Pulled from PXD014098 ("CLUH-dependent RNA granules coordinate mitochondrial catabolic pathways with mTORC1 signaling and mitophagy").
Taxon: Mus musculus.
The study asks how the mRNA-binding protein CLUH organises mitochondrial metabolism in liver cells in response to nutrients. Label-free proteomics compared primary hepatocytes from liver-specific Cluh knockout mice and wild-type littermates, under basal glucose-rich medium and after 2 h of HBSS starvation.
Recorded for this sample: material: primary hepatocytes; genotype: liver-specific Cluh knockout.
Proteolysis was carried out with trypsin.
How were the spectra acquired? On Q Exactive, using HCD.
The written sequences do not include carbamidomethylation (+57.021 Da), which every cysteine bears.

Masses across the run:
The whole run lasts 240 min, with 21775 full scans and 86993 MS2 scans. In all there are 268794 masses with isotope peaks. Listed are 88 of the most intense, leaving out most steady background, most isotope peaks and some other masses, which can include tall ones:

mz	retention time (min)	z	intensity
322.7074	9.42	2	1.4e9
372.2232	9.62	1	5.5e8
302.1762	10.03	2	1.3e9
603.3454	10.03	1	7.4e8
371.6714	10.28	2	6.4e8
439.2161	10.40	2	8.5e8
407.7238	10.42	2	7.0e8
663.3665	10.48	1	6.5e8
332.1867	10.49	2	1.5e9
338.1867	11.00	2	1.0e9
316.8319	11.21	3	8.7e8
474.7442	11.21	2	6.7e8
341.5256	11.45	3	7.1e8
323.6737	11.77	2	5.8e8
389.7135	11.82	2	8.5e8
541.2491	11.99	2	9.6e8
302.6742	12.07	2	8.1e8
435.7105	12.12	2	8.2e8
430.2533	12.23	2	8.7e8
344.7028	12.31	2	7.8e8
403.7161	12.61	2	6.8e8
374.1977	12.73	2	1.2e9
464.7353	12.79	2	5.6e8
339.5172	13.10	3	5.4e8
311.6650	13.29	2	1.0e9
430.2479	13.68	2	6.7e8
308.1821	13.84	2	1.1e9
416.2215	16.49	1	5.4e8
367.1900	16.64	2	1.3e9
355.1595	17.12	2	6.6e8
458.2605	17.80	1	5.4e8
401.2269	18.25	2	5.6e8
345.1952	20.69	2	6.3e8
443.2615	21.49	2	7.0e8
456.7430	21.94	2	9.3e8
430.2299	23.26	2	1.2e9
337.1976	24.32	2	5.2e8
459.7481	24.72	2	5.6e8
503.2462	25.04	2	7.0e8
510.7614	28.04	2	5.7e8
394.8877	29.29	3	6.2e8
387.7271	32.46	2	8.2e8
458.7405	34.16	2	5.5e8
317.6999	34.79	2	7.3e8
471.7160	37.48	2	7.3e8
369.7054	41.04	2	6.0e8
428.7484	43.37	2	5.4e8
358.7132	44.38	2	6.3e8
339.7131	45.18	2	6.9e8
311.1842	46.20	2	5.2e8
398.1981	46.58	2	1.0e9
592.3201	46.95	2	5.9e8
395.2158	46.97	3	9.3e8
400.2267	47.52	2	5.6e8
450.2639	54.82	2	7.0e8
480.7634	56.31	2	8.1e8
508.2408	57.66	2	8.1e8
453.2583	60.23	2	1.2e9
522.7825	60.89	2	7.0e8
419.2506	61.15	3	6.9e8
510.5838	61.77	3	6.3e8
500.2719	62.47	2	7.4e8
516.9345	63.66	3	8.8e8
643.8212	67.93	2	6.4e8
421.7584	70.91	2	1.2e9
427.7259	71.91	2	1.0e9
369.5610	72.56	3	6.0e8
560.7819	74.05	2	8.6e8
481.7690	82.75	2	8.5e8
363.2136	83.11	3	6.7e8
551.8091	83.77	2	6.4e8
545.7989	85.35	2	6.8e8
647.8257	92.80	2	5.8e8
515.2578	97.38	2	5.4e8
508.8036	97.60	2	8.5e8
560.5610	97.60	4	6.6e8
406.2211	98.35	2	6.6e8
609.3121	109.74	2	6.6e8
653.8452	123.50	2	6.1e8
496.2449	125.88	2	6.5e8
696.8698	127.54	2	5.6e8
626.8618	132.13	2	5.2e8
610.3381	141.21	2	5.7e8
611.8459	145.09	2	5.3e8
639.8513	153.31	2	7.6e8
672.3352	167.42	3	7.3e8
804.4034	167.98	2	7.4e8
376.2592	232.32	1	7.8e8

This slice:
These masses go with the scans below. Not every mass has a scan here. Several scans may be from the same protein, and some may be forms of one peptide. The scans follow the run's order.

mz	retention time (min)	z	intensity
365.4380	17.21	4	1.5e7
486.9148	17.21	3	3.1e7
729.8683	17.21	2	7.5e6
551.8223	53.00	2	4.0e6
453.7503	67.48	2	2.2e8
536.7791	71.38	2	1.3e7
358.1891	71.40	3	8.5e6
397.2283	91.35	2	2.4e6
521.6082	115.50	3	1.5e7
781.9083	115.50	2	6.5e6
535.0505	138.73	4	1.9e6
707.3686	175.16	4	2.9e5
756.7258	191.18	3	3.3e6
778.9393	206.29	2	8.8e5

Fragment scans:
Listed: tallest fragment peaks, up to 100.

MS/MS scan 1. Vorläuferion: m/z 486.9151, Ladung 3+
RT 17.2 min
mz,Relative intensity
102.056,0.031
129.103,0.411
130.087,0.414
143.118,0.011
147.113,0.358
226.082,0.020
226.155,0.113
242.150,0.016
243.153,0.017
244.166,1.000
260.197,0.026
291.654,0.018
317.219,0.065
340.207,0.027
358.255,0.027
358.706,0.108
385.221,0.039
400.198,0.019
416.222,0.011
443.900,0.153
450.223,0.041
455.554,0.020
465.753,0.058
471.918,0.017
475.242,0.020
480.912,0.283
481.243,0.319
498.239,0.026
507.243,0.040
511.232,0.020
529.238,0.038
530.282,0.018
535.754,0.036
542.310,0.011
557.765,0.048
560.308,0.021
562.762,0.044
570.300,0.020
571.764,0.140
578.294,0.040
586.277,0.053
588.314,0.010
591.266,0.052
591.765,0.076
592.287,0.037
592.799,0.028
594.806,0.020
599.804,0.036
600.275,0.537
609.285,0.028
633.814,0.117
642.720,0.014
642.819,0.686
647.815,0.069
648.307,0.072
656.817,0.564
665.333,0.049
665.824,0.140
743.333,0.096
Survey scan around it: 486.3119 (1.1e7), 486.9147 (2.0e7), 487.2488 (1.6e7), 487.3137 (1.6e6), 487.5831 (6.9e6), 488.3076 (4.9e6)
Identified fragments:
- a1, 102.06
- y1-H2O, 129.10
- y1-NH3, 130.09
- y1, 147.11
- b2-H2O, 226.08
- y2, 260.20
- y3, 317.22
- y6 2+, 358.71
- int(REV), 385.22
- b3, 400.20
- y7 2+, 416.22
- y11 3+, 443.90
- b7 2+, 450.22
- y8 2+, 465.75
- prec-H2O 3+, 480.91
- prec-NH3 3+, 481.24
- b8-H2O 2+, 498.24
- b8 2+, 507.24
- b4-H2O, 511.23
- b4, 529.24
- y9 2+, 530.28
- y5, 560.31
- b9-H2O 2+, 562.76
- b9 2+, 571.76
- b10-H2O 2+, 591.27
- b10-NH3 2+, 591.77
- b10 2+, 600.28
- b11-H2O 2+, 647.82
- b11-NH3 2+, 648.31
- b11 2+, 656.82
- b6, 743.33
Likeliest peptide: ENREVDRNEGLK (secure)
From: Ras-related protein Rab-18 (Rab18, P35293)

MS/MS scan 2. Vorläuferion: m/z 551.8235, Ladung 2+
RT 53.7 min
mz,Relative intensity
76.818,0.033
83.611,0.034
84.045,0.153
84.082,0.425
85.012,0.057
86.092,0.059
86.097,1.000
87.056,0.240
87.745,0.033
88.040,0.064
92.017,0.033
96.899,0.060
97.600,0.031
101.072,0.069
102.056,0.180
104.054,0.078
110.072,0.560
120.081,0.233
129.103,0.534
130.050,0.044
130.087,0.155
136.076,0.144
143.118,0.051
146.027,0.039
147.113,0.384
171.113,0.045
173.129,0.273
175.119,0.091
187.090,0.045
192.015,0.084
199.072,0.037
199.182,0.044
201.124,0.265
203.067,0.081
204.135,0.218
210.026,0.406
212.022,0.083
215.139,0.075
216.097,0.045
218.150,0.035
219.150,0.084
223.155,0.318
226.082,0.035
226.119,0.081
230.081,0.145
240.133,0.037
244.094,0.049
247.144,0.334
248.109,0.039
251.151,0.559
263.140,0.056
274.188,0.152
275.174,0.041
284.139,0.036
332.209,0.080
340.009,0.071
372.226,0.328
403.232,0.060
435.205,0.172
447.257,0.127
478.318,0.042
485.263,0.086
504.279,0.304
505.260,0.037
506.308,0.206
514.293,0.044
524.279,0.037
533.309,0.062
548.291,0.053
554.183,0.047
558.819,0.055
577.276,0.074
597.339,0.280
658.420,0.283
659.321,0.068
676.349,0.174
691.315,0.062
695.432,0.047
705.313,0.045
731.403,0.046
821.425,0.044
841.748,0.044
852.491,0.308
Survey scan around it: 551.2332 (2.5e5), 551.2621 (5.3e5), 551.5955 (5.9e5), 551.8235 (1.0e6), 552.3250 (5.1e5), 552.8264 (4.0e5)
Identified fragments:
- Imm-Q-NH3, 84.05
- Imm-K-NH3, 84.08
- Imm-L/I, 86.10
- Imm-Q, 101.07
- Imm-H, 110.07
- y1-H2O, 129.10
- y1-NH3, 130.09
- y1, 147.11
- y2, 204.14
- a2, 223.16
- int(PAG), 226.12
- b2, 251.15
- y3, 275.17
- b3-H2O, 332.21
- y4, 372.23
- a5, 478.32
- b5, 506.31
- y6, 597.34
- y9, 852.49
Likeliest peptide: HLVGVPQPAGK (secure)
From: 24-hydroxycholesterol 7-alpha-hydroxylase (Cyp39a1, Q9JKJ9)

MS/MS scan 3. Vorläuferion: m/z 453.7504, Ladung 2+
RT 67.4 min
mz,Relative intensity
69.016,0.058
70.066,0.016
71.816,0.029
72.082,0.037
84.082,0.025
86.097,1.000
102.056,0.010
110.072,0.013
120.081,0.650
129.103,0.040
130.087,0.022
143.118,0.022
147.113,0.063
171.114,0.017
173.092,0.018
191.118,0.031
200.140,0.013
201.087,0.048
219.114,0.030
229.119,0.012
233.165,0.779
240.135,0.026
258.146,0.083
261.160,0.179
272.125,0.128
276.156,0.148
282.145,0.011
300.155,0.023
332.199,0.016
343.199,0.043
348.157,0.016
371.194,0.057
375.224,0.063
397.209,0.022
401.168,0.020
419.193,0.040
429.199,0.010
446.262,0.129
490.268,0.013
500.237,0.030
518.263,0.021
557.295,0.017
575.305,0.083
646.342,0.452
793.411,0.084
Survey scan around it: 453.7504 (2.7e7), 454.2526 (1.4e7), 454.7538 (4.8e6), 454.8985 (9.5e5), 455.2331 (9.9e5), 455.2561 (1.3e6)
Identified fragments:
- Imm-K-NH3, 84.08
- Imm-L/I, 86.10
- Imm-E, 102.06
- Imm-F, 120.08
- y1-H2O, 129.10
- y1-NH3, 130.09
- y1, 147.11
- a2, 233.17
- y2-H2O, 258.15
- b2, 261.16
- y2, 276.16
- int(QEL), 371.19
- y6 2+, 397.21
- a4, 490.27
- int(QELE), 500.24
- b4, 518.26
- y5, 646.34
- y6, 793.41
Likeliest peptide: IFQELEK (favoured); else LAFEVAEK (outside chance)
Another sequence also explains some of the peaks.
From: Cilia- and flagella- associated protein 210 (Cfap210, A0JLY1), if the peptide is right

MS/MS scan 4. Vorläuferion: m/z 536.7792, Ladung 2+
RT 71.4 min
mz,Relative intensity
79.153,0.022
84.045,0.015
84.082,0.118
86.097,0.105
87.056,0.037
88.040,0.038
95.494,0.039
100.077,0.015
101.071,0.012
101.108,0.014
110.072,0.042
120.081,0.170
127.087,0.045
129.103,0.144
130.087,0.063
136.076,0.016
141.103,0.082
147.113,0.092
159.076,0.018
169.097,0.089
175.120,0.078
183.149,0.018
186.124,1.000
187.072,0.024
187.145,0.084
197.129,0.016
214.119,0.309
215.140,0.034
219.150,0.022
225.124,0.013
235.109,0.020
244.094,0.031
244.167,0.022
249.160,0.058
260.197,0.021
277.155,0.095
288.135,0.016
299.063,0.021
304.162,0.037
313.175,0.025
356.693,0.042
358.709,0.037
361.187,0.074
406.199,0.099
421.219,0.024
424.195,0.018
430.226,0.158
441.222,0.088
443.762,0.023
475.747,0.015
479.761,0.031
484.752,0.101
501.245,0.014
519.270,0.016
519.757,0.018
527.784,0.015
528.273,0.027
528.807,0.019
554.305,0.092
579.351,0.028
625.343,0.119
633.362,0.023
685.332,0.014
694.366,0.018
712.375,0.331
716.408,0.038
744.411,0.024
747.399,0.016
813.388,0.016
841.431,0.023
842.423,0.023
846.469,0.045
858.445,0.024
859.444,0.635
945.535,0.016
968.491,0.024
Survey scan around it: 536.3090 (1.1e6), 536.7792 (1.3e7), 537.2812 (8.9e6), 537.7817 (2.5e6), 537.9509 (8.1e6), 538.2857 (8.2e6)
Identified fragments:
- Imm-E-H2O, 84.05
- Imm-L/I, 86.10
- a1, 87.06
- Imm-H, 110.07
- Imm-F, 120.08
- int(SA), 159.08
- y1, 175.12
- a2, 186.12
- b2, 214.12
- int(FS), 235.11
- y2, 304.16
- y5 2+, 313.18
- y6 2+, 356.69
- b3, 361.19
- y7-H2O 2+, 421.22
- y3-NH3, 424.20
- y7 2+, 430.23
- y3, 441.22
- y8 2+, 479.76
- b5-H2O, 501.25
- prec-NH3 2+, 528.27
- y4, 554.31
- y5, 625.34
- y6-H2O, 694.37
- y6, 712.38
- y7-H2O, 841.43
- y7-NH3, 842.42
- y7, 859.44
Likeliest peptide: NVFSALHER (secure)
From: 24-hydroxycholesterol 7-alpha-hydroxylase (Cyp39a1, Q9JKJ9)

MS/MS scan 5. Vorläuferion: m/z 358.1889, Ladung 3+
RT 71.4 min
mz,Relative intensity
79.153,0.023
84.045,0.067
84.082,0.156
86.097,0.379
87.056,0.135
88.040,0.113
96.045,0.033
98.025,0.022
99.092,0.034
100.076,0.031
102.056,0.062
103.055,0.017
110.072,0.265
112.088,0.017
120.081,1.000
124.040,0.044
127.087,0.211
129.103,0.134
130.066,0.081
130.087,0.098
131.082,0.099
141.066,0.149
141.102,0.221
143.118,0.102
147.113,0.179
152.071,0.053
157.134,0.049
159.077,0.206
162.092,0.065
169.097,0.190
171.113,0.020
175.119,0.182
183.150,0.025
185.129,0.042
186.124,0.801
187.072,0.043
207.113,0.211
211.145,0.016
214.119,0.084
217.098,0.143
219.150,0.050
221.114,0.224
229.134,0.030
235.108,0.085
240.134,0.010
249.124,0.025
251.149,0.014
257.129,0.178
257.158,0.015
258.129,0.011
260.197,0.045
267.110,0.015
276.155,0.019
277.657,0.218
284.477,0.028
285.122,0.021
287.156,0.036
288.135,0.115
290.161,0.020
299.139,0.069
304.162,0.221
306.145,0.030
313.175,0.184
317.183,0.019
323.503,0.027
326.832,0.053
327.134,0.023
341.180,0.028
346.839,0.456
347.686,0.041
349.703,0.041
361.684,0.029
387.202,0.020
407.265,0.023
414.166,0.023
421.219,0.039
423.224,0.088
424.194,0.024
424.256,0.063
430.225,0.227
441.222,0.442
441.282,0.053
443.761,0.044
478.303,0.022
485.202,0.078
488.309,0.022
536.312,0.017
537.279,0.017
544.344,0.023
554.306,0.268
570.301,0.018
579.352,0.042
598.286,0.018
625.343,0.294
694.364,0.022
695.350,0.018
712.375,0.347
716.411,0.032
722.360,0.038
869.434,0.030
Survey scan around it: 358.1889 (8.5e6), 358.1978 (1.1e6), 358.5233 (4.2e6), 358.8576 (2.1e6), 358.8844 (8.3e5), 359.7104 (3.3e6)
Same neutral mass as scan 4, in a different charge state and at about the same time. The peaks in common include that scan's y1, y2, y3, y4, y5, y5 2+, y6 and y7 2+.
Identified fragments:
- Imm-E-H2O, 84.05
- Imm-L/I, 86.10
- a1, 87.06
- Imm-E, 102.06
- Imm-H, 110.07
- Imm-R-NH3, 112.09
- Imm-F, 120.08
- int(SA-CO), 131.08
- int(SA-H2O), 141.07
- int(AL-CO), 157.13
- int(SA), 159.08
- y1, 175.12
- int(AL), 185.13
- a2, 186.12
- int(FS-CO), 207.11
- b2, 214.12
- int(FS-H2O), 217.10
- y3 2+, 221.11
- int(FS), 235.11
- int(LH), 251.15
- int(HE), 267.11
- y4 2+, 277.66
- int(FSA-H2O), 288.14
- y2, 304.16
- int(FSA), 306.15
- y5 2+, 313.18
- y6-H2O 2+, 347.69
- y7-H2O 2+, 421.22
- y3-NH3, 424.19
- y7 2+, 430.23
- y3, 441.22
- y4-NH3, 537.28
- y4, 554.31
- y5, 625.34
- y6-H2O, 694.36
- y6-NH3, 695.35
- y6, 712.38
Likeliest peptide: NVFSALHER (secure)
From: 24-hydroxycholesterol 7-alpha-hydroxylase (Cyp39a1, Q9JKJ9)

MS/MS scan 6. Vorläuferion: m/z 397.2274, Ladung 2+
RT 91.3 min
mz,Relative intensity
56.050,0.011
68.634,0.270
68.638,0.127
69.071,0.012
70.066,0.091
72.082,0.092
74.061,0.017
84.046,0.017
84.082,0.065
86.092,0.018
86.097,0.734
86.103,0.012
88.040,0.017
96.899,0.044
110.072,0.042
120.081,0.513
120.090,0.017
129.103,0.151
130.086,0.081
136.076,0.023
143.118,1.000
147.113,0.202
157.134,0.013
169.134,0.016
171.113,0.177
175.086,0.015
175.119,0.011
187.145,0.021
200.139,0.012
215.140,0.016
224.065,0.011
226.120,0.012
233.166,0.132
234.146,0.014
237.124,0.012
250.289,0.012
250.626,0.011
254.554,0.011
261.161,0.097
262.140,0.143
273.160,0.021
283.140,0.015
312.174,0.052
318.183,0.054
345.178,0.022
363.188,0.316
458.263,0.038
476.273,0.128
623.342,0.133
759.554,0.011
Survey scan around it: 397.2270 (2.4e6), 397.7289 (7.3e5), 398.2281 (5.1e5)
Identified fragments:
- Imm-T, 74.06
- Imm-K-NH3, 84.08
- Imm-L/I, 86.10
- Imm-D, 88.04
- Imm-F, 120.08
- y1-H2O, 129.10
- y1-NH3, 130.09
- a2, 143.12
- y1, 147.11
- b2, 171.11
- int(LT-CO), 187.15
- int(LT), 215.14
- int(LF-CO), 233.17
- int(LF), 261.16
- y2, 262.14
- y5 2+, 312.17
- b3, 318.18
- y3-H2O, 345.18
- y3, 363.19
- y4-H2O, 458.26
- y4, 476.27
- y5, 623.34
Likeliest peptide: GLFLTDK (secure)
From: 24-hydroxycholesterol 7-alpha-hydroxylase (Cyp39a1, Q9JKJ9)

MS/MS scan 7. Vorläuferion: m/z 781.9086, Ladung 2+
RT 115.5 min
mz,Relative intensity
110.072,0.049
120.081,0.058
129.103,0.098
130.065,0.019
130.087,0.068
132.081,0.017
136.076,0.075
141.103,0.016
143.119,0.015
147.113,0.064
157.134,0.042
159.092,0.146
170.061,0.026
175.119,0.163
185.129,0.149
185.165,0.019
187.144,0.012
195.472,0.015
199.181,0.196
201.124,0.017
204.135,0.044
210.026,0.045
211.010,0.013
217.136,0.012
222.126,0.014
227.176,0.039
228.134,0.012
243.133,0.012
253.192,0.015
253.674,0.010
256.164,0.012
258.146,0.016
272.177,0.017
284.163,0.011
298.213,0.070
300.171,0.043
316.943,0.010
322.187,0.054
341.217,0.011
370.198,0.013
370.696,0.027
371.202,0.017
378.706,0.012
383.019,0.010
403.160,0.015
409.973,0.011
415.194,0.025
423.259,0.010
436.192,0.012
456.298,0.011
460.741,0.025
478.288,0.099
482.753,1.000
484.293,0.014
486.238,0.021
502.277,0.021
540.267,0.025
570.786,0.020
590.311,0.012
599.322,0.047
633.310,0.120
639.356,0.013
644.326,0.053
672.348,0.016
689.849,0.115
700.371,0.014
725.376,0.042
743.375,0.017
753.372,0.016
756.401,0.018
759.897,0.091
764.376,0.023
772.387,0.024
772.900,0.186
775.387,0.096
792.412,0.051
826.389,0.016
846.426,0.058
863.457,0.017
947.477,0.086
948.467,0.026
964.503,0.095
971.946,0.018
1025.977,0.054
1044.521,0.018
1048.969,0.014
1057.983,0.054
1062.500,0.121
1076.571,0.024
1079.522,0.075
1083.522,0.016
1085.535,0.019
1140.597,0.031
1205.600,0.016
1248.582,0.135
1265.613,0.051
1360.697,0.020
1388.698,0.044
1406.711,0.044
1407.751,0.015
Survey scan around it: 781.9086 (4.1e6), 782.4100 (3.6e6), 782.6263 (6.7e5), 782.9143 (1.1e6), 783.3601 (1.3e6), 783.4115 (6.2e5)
Identified fragments:
- Imm-F, 120.08
- a2, 157.13
- Imm-W, 159.09
- y1, 175.12
- b2, 185.13
- int(IW-CO), 272.18
- b3, 298.21
- int(IW), 300.17
- y2, 322.19
- int(WDT), 403.16
- a4, 456.30
- y3, 478.29
- y8 2+, 482.75
- b4, 484.29
- int(AIWD), 486.24
- y9 2+, 540.27
- y4-NH3, 590.31
- b5, 599.32
- y10 2+, 633.31
- y11 2+, 689.85
- b6, 700.37
- y12 2+, 725.38
- prec-H2O 2+, 772.90
- y6-NH3, 775.39
- y6, 792.41
- y7-NH3, 846.43
- y7, 863.46
- y8-NH3, 947.48
- y8, 964.50
- y9-NH3, 1062.50
- y9, 1079.52
- b10, 1085.54
- y10-NH3, 1248.58
- y10, 1265.61
- y11-H2O, 1360.70
- b12, 1388.70
Likeliest peptide: LAIWDTAGQERFR (secure)
From: Ras-related protein Rab-18 (Rab18, P35293)

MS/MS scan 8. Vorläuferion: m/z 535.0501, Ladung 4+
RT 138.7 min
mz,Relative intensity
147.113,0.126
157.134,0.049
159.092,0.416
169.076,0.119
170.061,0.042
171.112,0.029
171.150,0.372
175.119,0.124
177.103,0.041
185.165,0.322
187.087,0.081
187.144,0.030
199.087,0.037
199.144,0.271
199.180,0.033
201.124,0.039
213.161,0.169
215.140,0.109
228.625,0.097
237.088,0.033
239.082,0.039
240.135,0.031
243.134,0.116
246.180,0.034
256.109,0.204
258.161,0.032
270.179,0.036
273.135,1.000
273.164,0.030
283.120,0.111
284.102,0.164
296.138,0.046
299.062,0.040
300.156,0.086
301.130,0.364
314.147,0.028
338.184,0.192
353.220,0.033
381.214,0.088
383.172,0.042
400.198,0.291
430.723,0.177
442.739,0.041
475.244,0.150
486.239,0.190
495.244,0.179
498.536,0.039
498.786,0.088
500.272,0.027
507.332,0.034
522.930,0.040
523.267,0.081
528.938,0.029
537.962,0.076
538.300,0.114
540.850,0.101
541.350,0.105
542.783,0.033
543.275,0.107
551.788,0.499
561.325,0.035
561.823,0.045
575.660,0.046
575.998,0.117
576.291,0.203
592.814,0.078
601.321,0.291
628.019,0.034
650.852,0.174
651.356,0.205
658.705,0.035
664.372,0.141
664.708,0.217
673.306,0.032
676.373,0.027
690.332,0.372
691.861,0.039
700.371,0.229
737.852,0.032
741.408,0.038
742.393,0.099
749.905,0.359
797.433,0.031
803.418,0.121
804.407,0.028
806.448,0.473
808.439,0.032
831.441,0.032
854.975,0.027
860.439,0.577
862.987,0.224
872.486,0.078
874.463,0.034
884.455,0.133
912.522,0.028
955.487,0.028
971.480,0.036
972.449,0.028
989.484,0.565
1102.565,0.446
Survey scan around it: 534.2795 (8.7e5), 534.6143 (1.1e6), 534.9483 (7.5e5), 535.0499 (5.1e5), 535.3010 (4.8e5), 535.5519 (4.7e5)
Identified fragments:
- y1, 147.11
- y2, 246.18
- b4-H2O, 296.14
- b4, 314.15
- y12 3+, 500.27
- y13 3+, 537.96
- y13 3+ isotope, 538.30
- y9 2+, 561.33
- y9 2+ isotope, 561.82
- y14 3+, 575.66
- y11-NH3 2+, 691.86
- y11 2+, 700.37
- y12 2+, 749.91
- y13-H2O 2+, 797.43
- y13 2+, 806.45
- y14 2+, 862.99
- y15 2+, 912.52
Likeliest peptide: GAQGVILVYDVTRRDTFVK (probable)
From: Ras-related protein Rab-18 (Rab18, P35293)
Looks chimeric with: NWVVLEGLNTHYR, 3+, precursor 534.28. Ions: y1 175.12, b2 301.13, y2 338.18, b3 400.20, y3 475.24, y4 576.29, y5 690.33, y6 803.42, y7 860.44, y8 989.48, y9 1102.57

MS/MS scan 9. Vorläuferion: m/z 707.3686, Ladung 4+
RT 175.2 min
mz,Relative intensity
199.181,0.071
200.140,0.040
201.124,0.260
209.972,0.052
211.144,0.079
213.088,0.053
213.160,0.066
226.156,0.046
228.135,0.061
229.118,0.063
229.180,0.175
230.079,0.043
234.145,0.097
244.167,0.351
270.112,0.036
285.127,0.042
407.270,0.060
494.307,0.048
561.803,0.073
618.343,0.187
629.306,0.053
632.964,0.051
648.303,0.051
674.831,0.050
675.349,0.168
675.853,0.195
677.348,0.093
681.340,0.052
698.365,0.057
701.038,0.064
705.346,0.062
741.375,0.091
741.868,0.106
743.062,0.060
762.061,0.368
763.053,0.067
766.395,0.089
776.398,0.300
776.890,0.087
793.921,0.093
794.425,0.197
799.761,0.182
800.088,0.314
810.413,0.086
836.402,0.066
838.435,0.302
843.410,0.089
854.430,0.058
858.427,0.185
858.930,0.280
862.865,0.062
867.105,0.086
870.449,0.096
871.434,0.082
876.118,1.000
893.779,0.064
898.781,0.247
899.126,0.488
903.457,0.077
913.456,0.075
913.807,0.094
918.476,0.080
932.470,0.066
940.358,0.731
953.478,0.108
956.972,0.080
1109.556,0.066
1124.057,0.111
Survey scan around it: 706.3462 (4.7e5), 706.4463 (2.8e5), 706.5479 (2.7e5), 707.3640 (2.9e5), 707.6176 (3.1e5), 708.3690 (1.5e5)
Identified fragments:
- b2, 201.12
- y2, 234.15
- y11 2+, 561.80
- y12 2+, 618.34
- y13 2+, 675.85
- y14 2+, 741.38
- y20 3+, 743.06
- y21 3+, 762.06
- y15 2+, 776.89
- y22 3+, 799.76
- y16 2+, 858.43
- y16 2+ isotope, 858.93
- y24 3+, 876.12
- y25 3+, 913.81
Likeliest peptide: SLNDLGLRELYAMDISRAPSATAFSK (probable)
From: Cobl-like 1 (Cobll1, B1AZ26)

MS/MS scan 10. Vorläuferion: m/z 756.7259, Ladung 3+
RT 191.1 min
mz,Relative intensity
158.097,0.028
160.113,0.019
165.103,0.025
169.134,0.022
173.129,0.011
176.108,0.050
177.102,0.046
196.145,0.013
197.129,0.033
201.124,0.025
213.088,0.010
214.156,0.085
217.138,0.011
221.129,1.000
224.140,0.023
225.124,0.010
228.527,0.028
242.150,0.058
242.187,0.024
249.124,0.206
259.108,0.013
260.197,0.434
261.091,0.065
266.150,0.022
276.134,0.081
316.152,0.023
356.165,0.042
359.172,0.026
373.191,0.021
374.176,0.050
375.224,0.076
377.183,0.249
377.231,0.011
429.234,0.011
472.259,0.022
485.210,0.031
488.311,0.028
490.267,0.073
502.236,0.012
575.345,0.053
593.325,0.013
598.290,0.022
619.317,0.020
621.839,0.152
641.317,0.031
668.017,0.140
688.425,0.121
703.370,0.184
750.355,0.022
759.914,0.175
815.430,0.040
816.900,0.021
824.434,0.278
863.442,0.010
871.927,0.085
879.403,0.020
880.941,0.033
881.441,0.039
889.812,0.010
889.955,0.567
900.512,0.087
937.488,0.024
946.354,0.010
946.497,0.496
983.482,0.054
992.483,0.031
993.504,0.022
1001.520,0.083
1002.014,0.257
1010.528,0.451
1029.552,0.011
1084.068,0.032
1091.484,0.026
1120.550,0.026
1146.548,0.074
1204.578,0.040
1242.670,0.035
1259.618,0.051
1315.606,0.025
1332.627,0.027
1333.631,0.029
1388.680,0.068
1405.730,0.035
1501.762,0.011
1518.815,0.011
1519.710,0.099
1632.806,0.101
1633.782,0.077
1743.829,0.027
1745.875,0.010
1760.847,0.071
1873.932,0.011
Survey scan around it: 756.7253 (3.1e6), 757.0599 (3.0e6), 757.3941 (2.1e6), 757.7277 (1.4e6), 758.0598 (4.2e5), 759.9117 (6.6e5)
Identified fragments:
- int(LS-CO), 173.13
- int(LS), 201.12
- int(PD), 213.09
- int(QL-CO), 214.16
- a2, 221.13
- int(QL), 242.15
- y2-H2O, 242.19
- b2, 249.12
- y2, 260.20
- int(ME), 261.09
- int(FQ), 276.13
- int(DLS), 316.15
- int(LME-H2O), 356.17
- b3-H2O, 359.17
- int(QLM), 373.19
- int(LME), 374.18
- y3, 375.22
- b3, 377.18
- int(DLSL), 429.23
- b4-H2O, 472.26
- y4, 488.31
- b4, 490.27
- int(QLME), 502.24
- y5, 575.35
- y10 2+, 593.33
- y11 2+, 621.84
- int(PDLSLD), 641.32
- y6, 688.43
- y12 2+, 703.37
- b6, 750.36
- y13 2+, 759.91
- y14-H2O 2+, 815.43
- y14 2+, 824.43
- b7, 863.44
- y15-NH3 2+, 881.44
- y15 2+, 889.96
- y8, 900.51
- y16-H2O 2+, 937.49
- y16 2+, 946.50
- y17-H2O 2+, 1001.52
- y17-NH3 2+, 1002.01
- y17 2+, 1010.53
- y9, 1029.55
- y18 2+, 1084.07
- y11, 1242.67
- y12, 1405.73
- y13, 1518.82
Likeliest peptide: TFQLMELYGREPDLSLDIK (secure)
From: Major urinary protein 3 (Mup3, P04939)

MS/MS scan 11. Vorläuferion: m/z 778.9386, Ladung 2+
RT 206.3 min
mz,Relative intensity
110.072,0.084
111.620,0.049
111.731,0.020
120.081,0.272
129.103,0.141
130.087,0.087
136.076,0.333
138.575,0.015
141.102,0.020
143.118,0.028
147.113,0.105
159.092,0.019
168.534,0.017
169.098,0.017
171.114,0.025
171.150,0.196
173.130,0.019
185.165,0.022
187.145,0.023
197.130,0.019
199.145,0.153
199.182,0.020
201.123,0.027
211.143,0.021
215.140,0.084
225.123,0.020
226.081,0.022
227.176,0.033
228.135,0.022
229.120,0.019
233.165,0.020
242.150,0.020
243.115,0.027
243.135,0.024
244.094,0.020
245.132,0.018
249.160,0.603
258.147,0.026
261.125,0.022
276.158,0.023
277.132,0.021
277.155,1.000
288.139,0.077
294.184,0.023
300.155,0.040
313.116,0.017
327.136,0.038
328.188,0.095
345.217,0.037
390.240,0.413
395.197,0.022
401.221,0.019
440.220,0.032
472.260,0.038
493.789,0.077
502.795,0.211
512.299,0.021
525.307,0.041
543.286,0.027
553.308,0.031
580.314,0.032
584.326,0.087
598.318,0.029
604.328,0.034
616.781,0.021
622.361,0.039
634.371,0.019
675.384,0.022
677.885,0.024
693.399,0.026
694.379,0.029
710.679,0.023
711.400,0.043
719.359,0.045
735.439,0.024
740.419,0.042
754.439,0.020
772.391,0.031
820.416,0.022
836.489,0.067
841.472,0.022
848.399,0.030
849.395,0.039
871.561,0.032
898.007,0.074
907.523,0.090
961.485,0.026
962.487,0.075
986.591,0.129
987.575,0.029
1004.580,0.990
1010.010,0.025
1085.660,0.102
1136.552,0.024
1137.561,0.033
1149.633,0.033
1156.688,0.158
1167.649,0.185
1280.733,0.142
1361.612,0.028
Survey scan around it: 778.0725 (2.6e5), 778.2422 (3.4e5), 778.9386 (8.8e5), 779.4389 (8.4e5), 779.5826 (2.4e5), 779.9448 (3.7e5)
Identified fragments:
- Imm-F, 120.08
- y1-H2O, 129.10
- y1-NH3, 130.09
- Imm-Y, 136.08
- int(PA-CO), 141.10
- y1, 147.11
- int(PA), 169.10
- int(TL-CO), 187.15
- int(TL-H2O), 197.13
- int(LL-CO), 199.18
- int(TL), 215.14
- int(LL), 227.18
- int(LN), 228.14
- a2, 249.16
- int(YP), 261.13
- b2, 277.16
- y2, 294.18
- b3, 390.24
- y9-H2O 2+, 493.79
- y9 2+, 502.80
- a4, 525.31
- b4, 553.31
- y10 2+, 584.33
- int(PATLNT), 598.32
- y5, 622.36
- y6, 735.44
- y7, 836.49
- y8, 907.52
- y9, 1004.58
- y10-H2O, 1149.63
- y10, 1167.65
- y11, 1280.73
Likeliest peptide: YLLYPATLNTLFK (secure)
From: 24-hydroxycholesterol 7-alpha-hydroxylase (Cyp39a1, Q9JKJ9)

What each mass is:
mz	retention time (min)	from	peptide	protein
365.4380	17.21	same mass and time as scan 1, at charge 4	ENREVDRNEGLK	Rab18
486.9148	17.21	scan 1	ENREVDRNEGLK	Rab18
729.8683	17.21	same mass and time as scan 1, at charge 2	ENREVDRNEGLK	Rab18
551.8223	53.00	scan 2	HLVGVPQPAGK	Cyp39a1
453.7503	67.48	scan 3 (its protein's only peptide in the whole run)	IFQELEK (uncertain)	Cfap210, if the peptide is right (rests on one peptide)
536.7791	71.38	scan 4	NVFSALHER	Cyp39a1
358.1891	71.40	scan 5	NVFSALHER	Cyp39a1
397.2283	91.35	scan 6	GLFLTDK	Cyp39a1
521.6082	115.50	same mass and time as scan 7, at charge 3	LAIWDTAGQERFR	Rab18
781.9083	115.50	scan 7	LAIWDTAGQERFR	Rab18
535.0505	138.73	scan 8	GAQGVILVYDVTRRDTFVK	Rab18
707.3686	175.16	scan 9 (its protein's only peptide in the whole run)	SLNDLGLRELYAMDISRAPSATAFSK	Cobll1 (rests on one peptide)
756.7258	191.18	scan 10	TFQLMELYGREPDLSLDIK	Mup3
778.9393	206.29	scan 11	YLLYPATLNTLFK	Cyp39a1

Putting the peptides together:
- Scans 1, 7 and 8: 3 peptides of Ras-related protein Rab-18 (Rab18, P35293). These scans cover residues 59-71, 80-98 and 127-138 of its 206 residues.
- Scans 2, 4, 5, 6 and 11: 4 peptides of 24-hydroxycholesterol 7-alpha-hydroxylase (Cyp39a1, Q9JKJ9). These scans cover residues 113-121, 167-179, 181-187 and 451-461 of its 470 residues.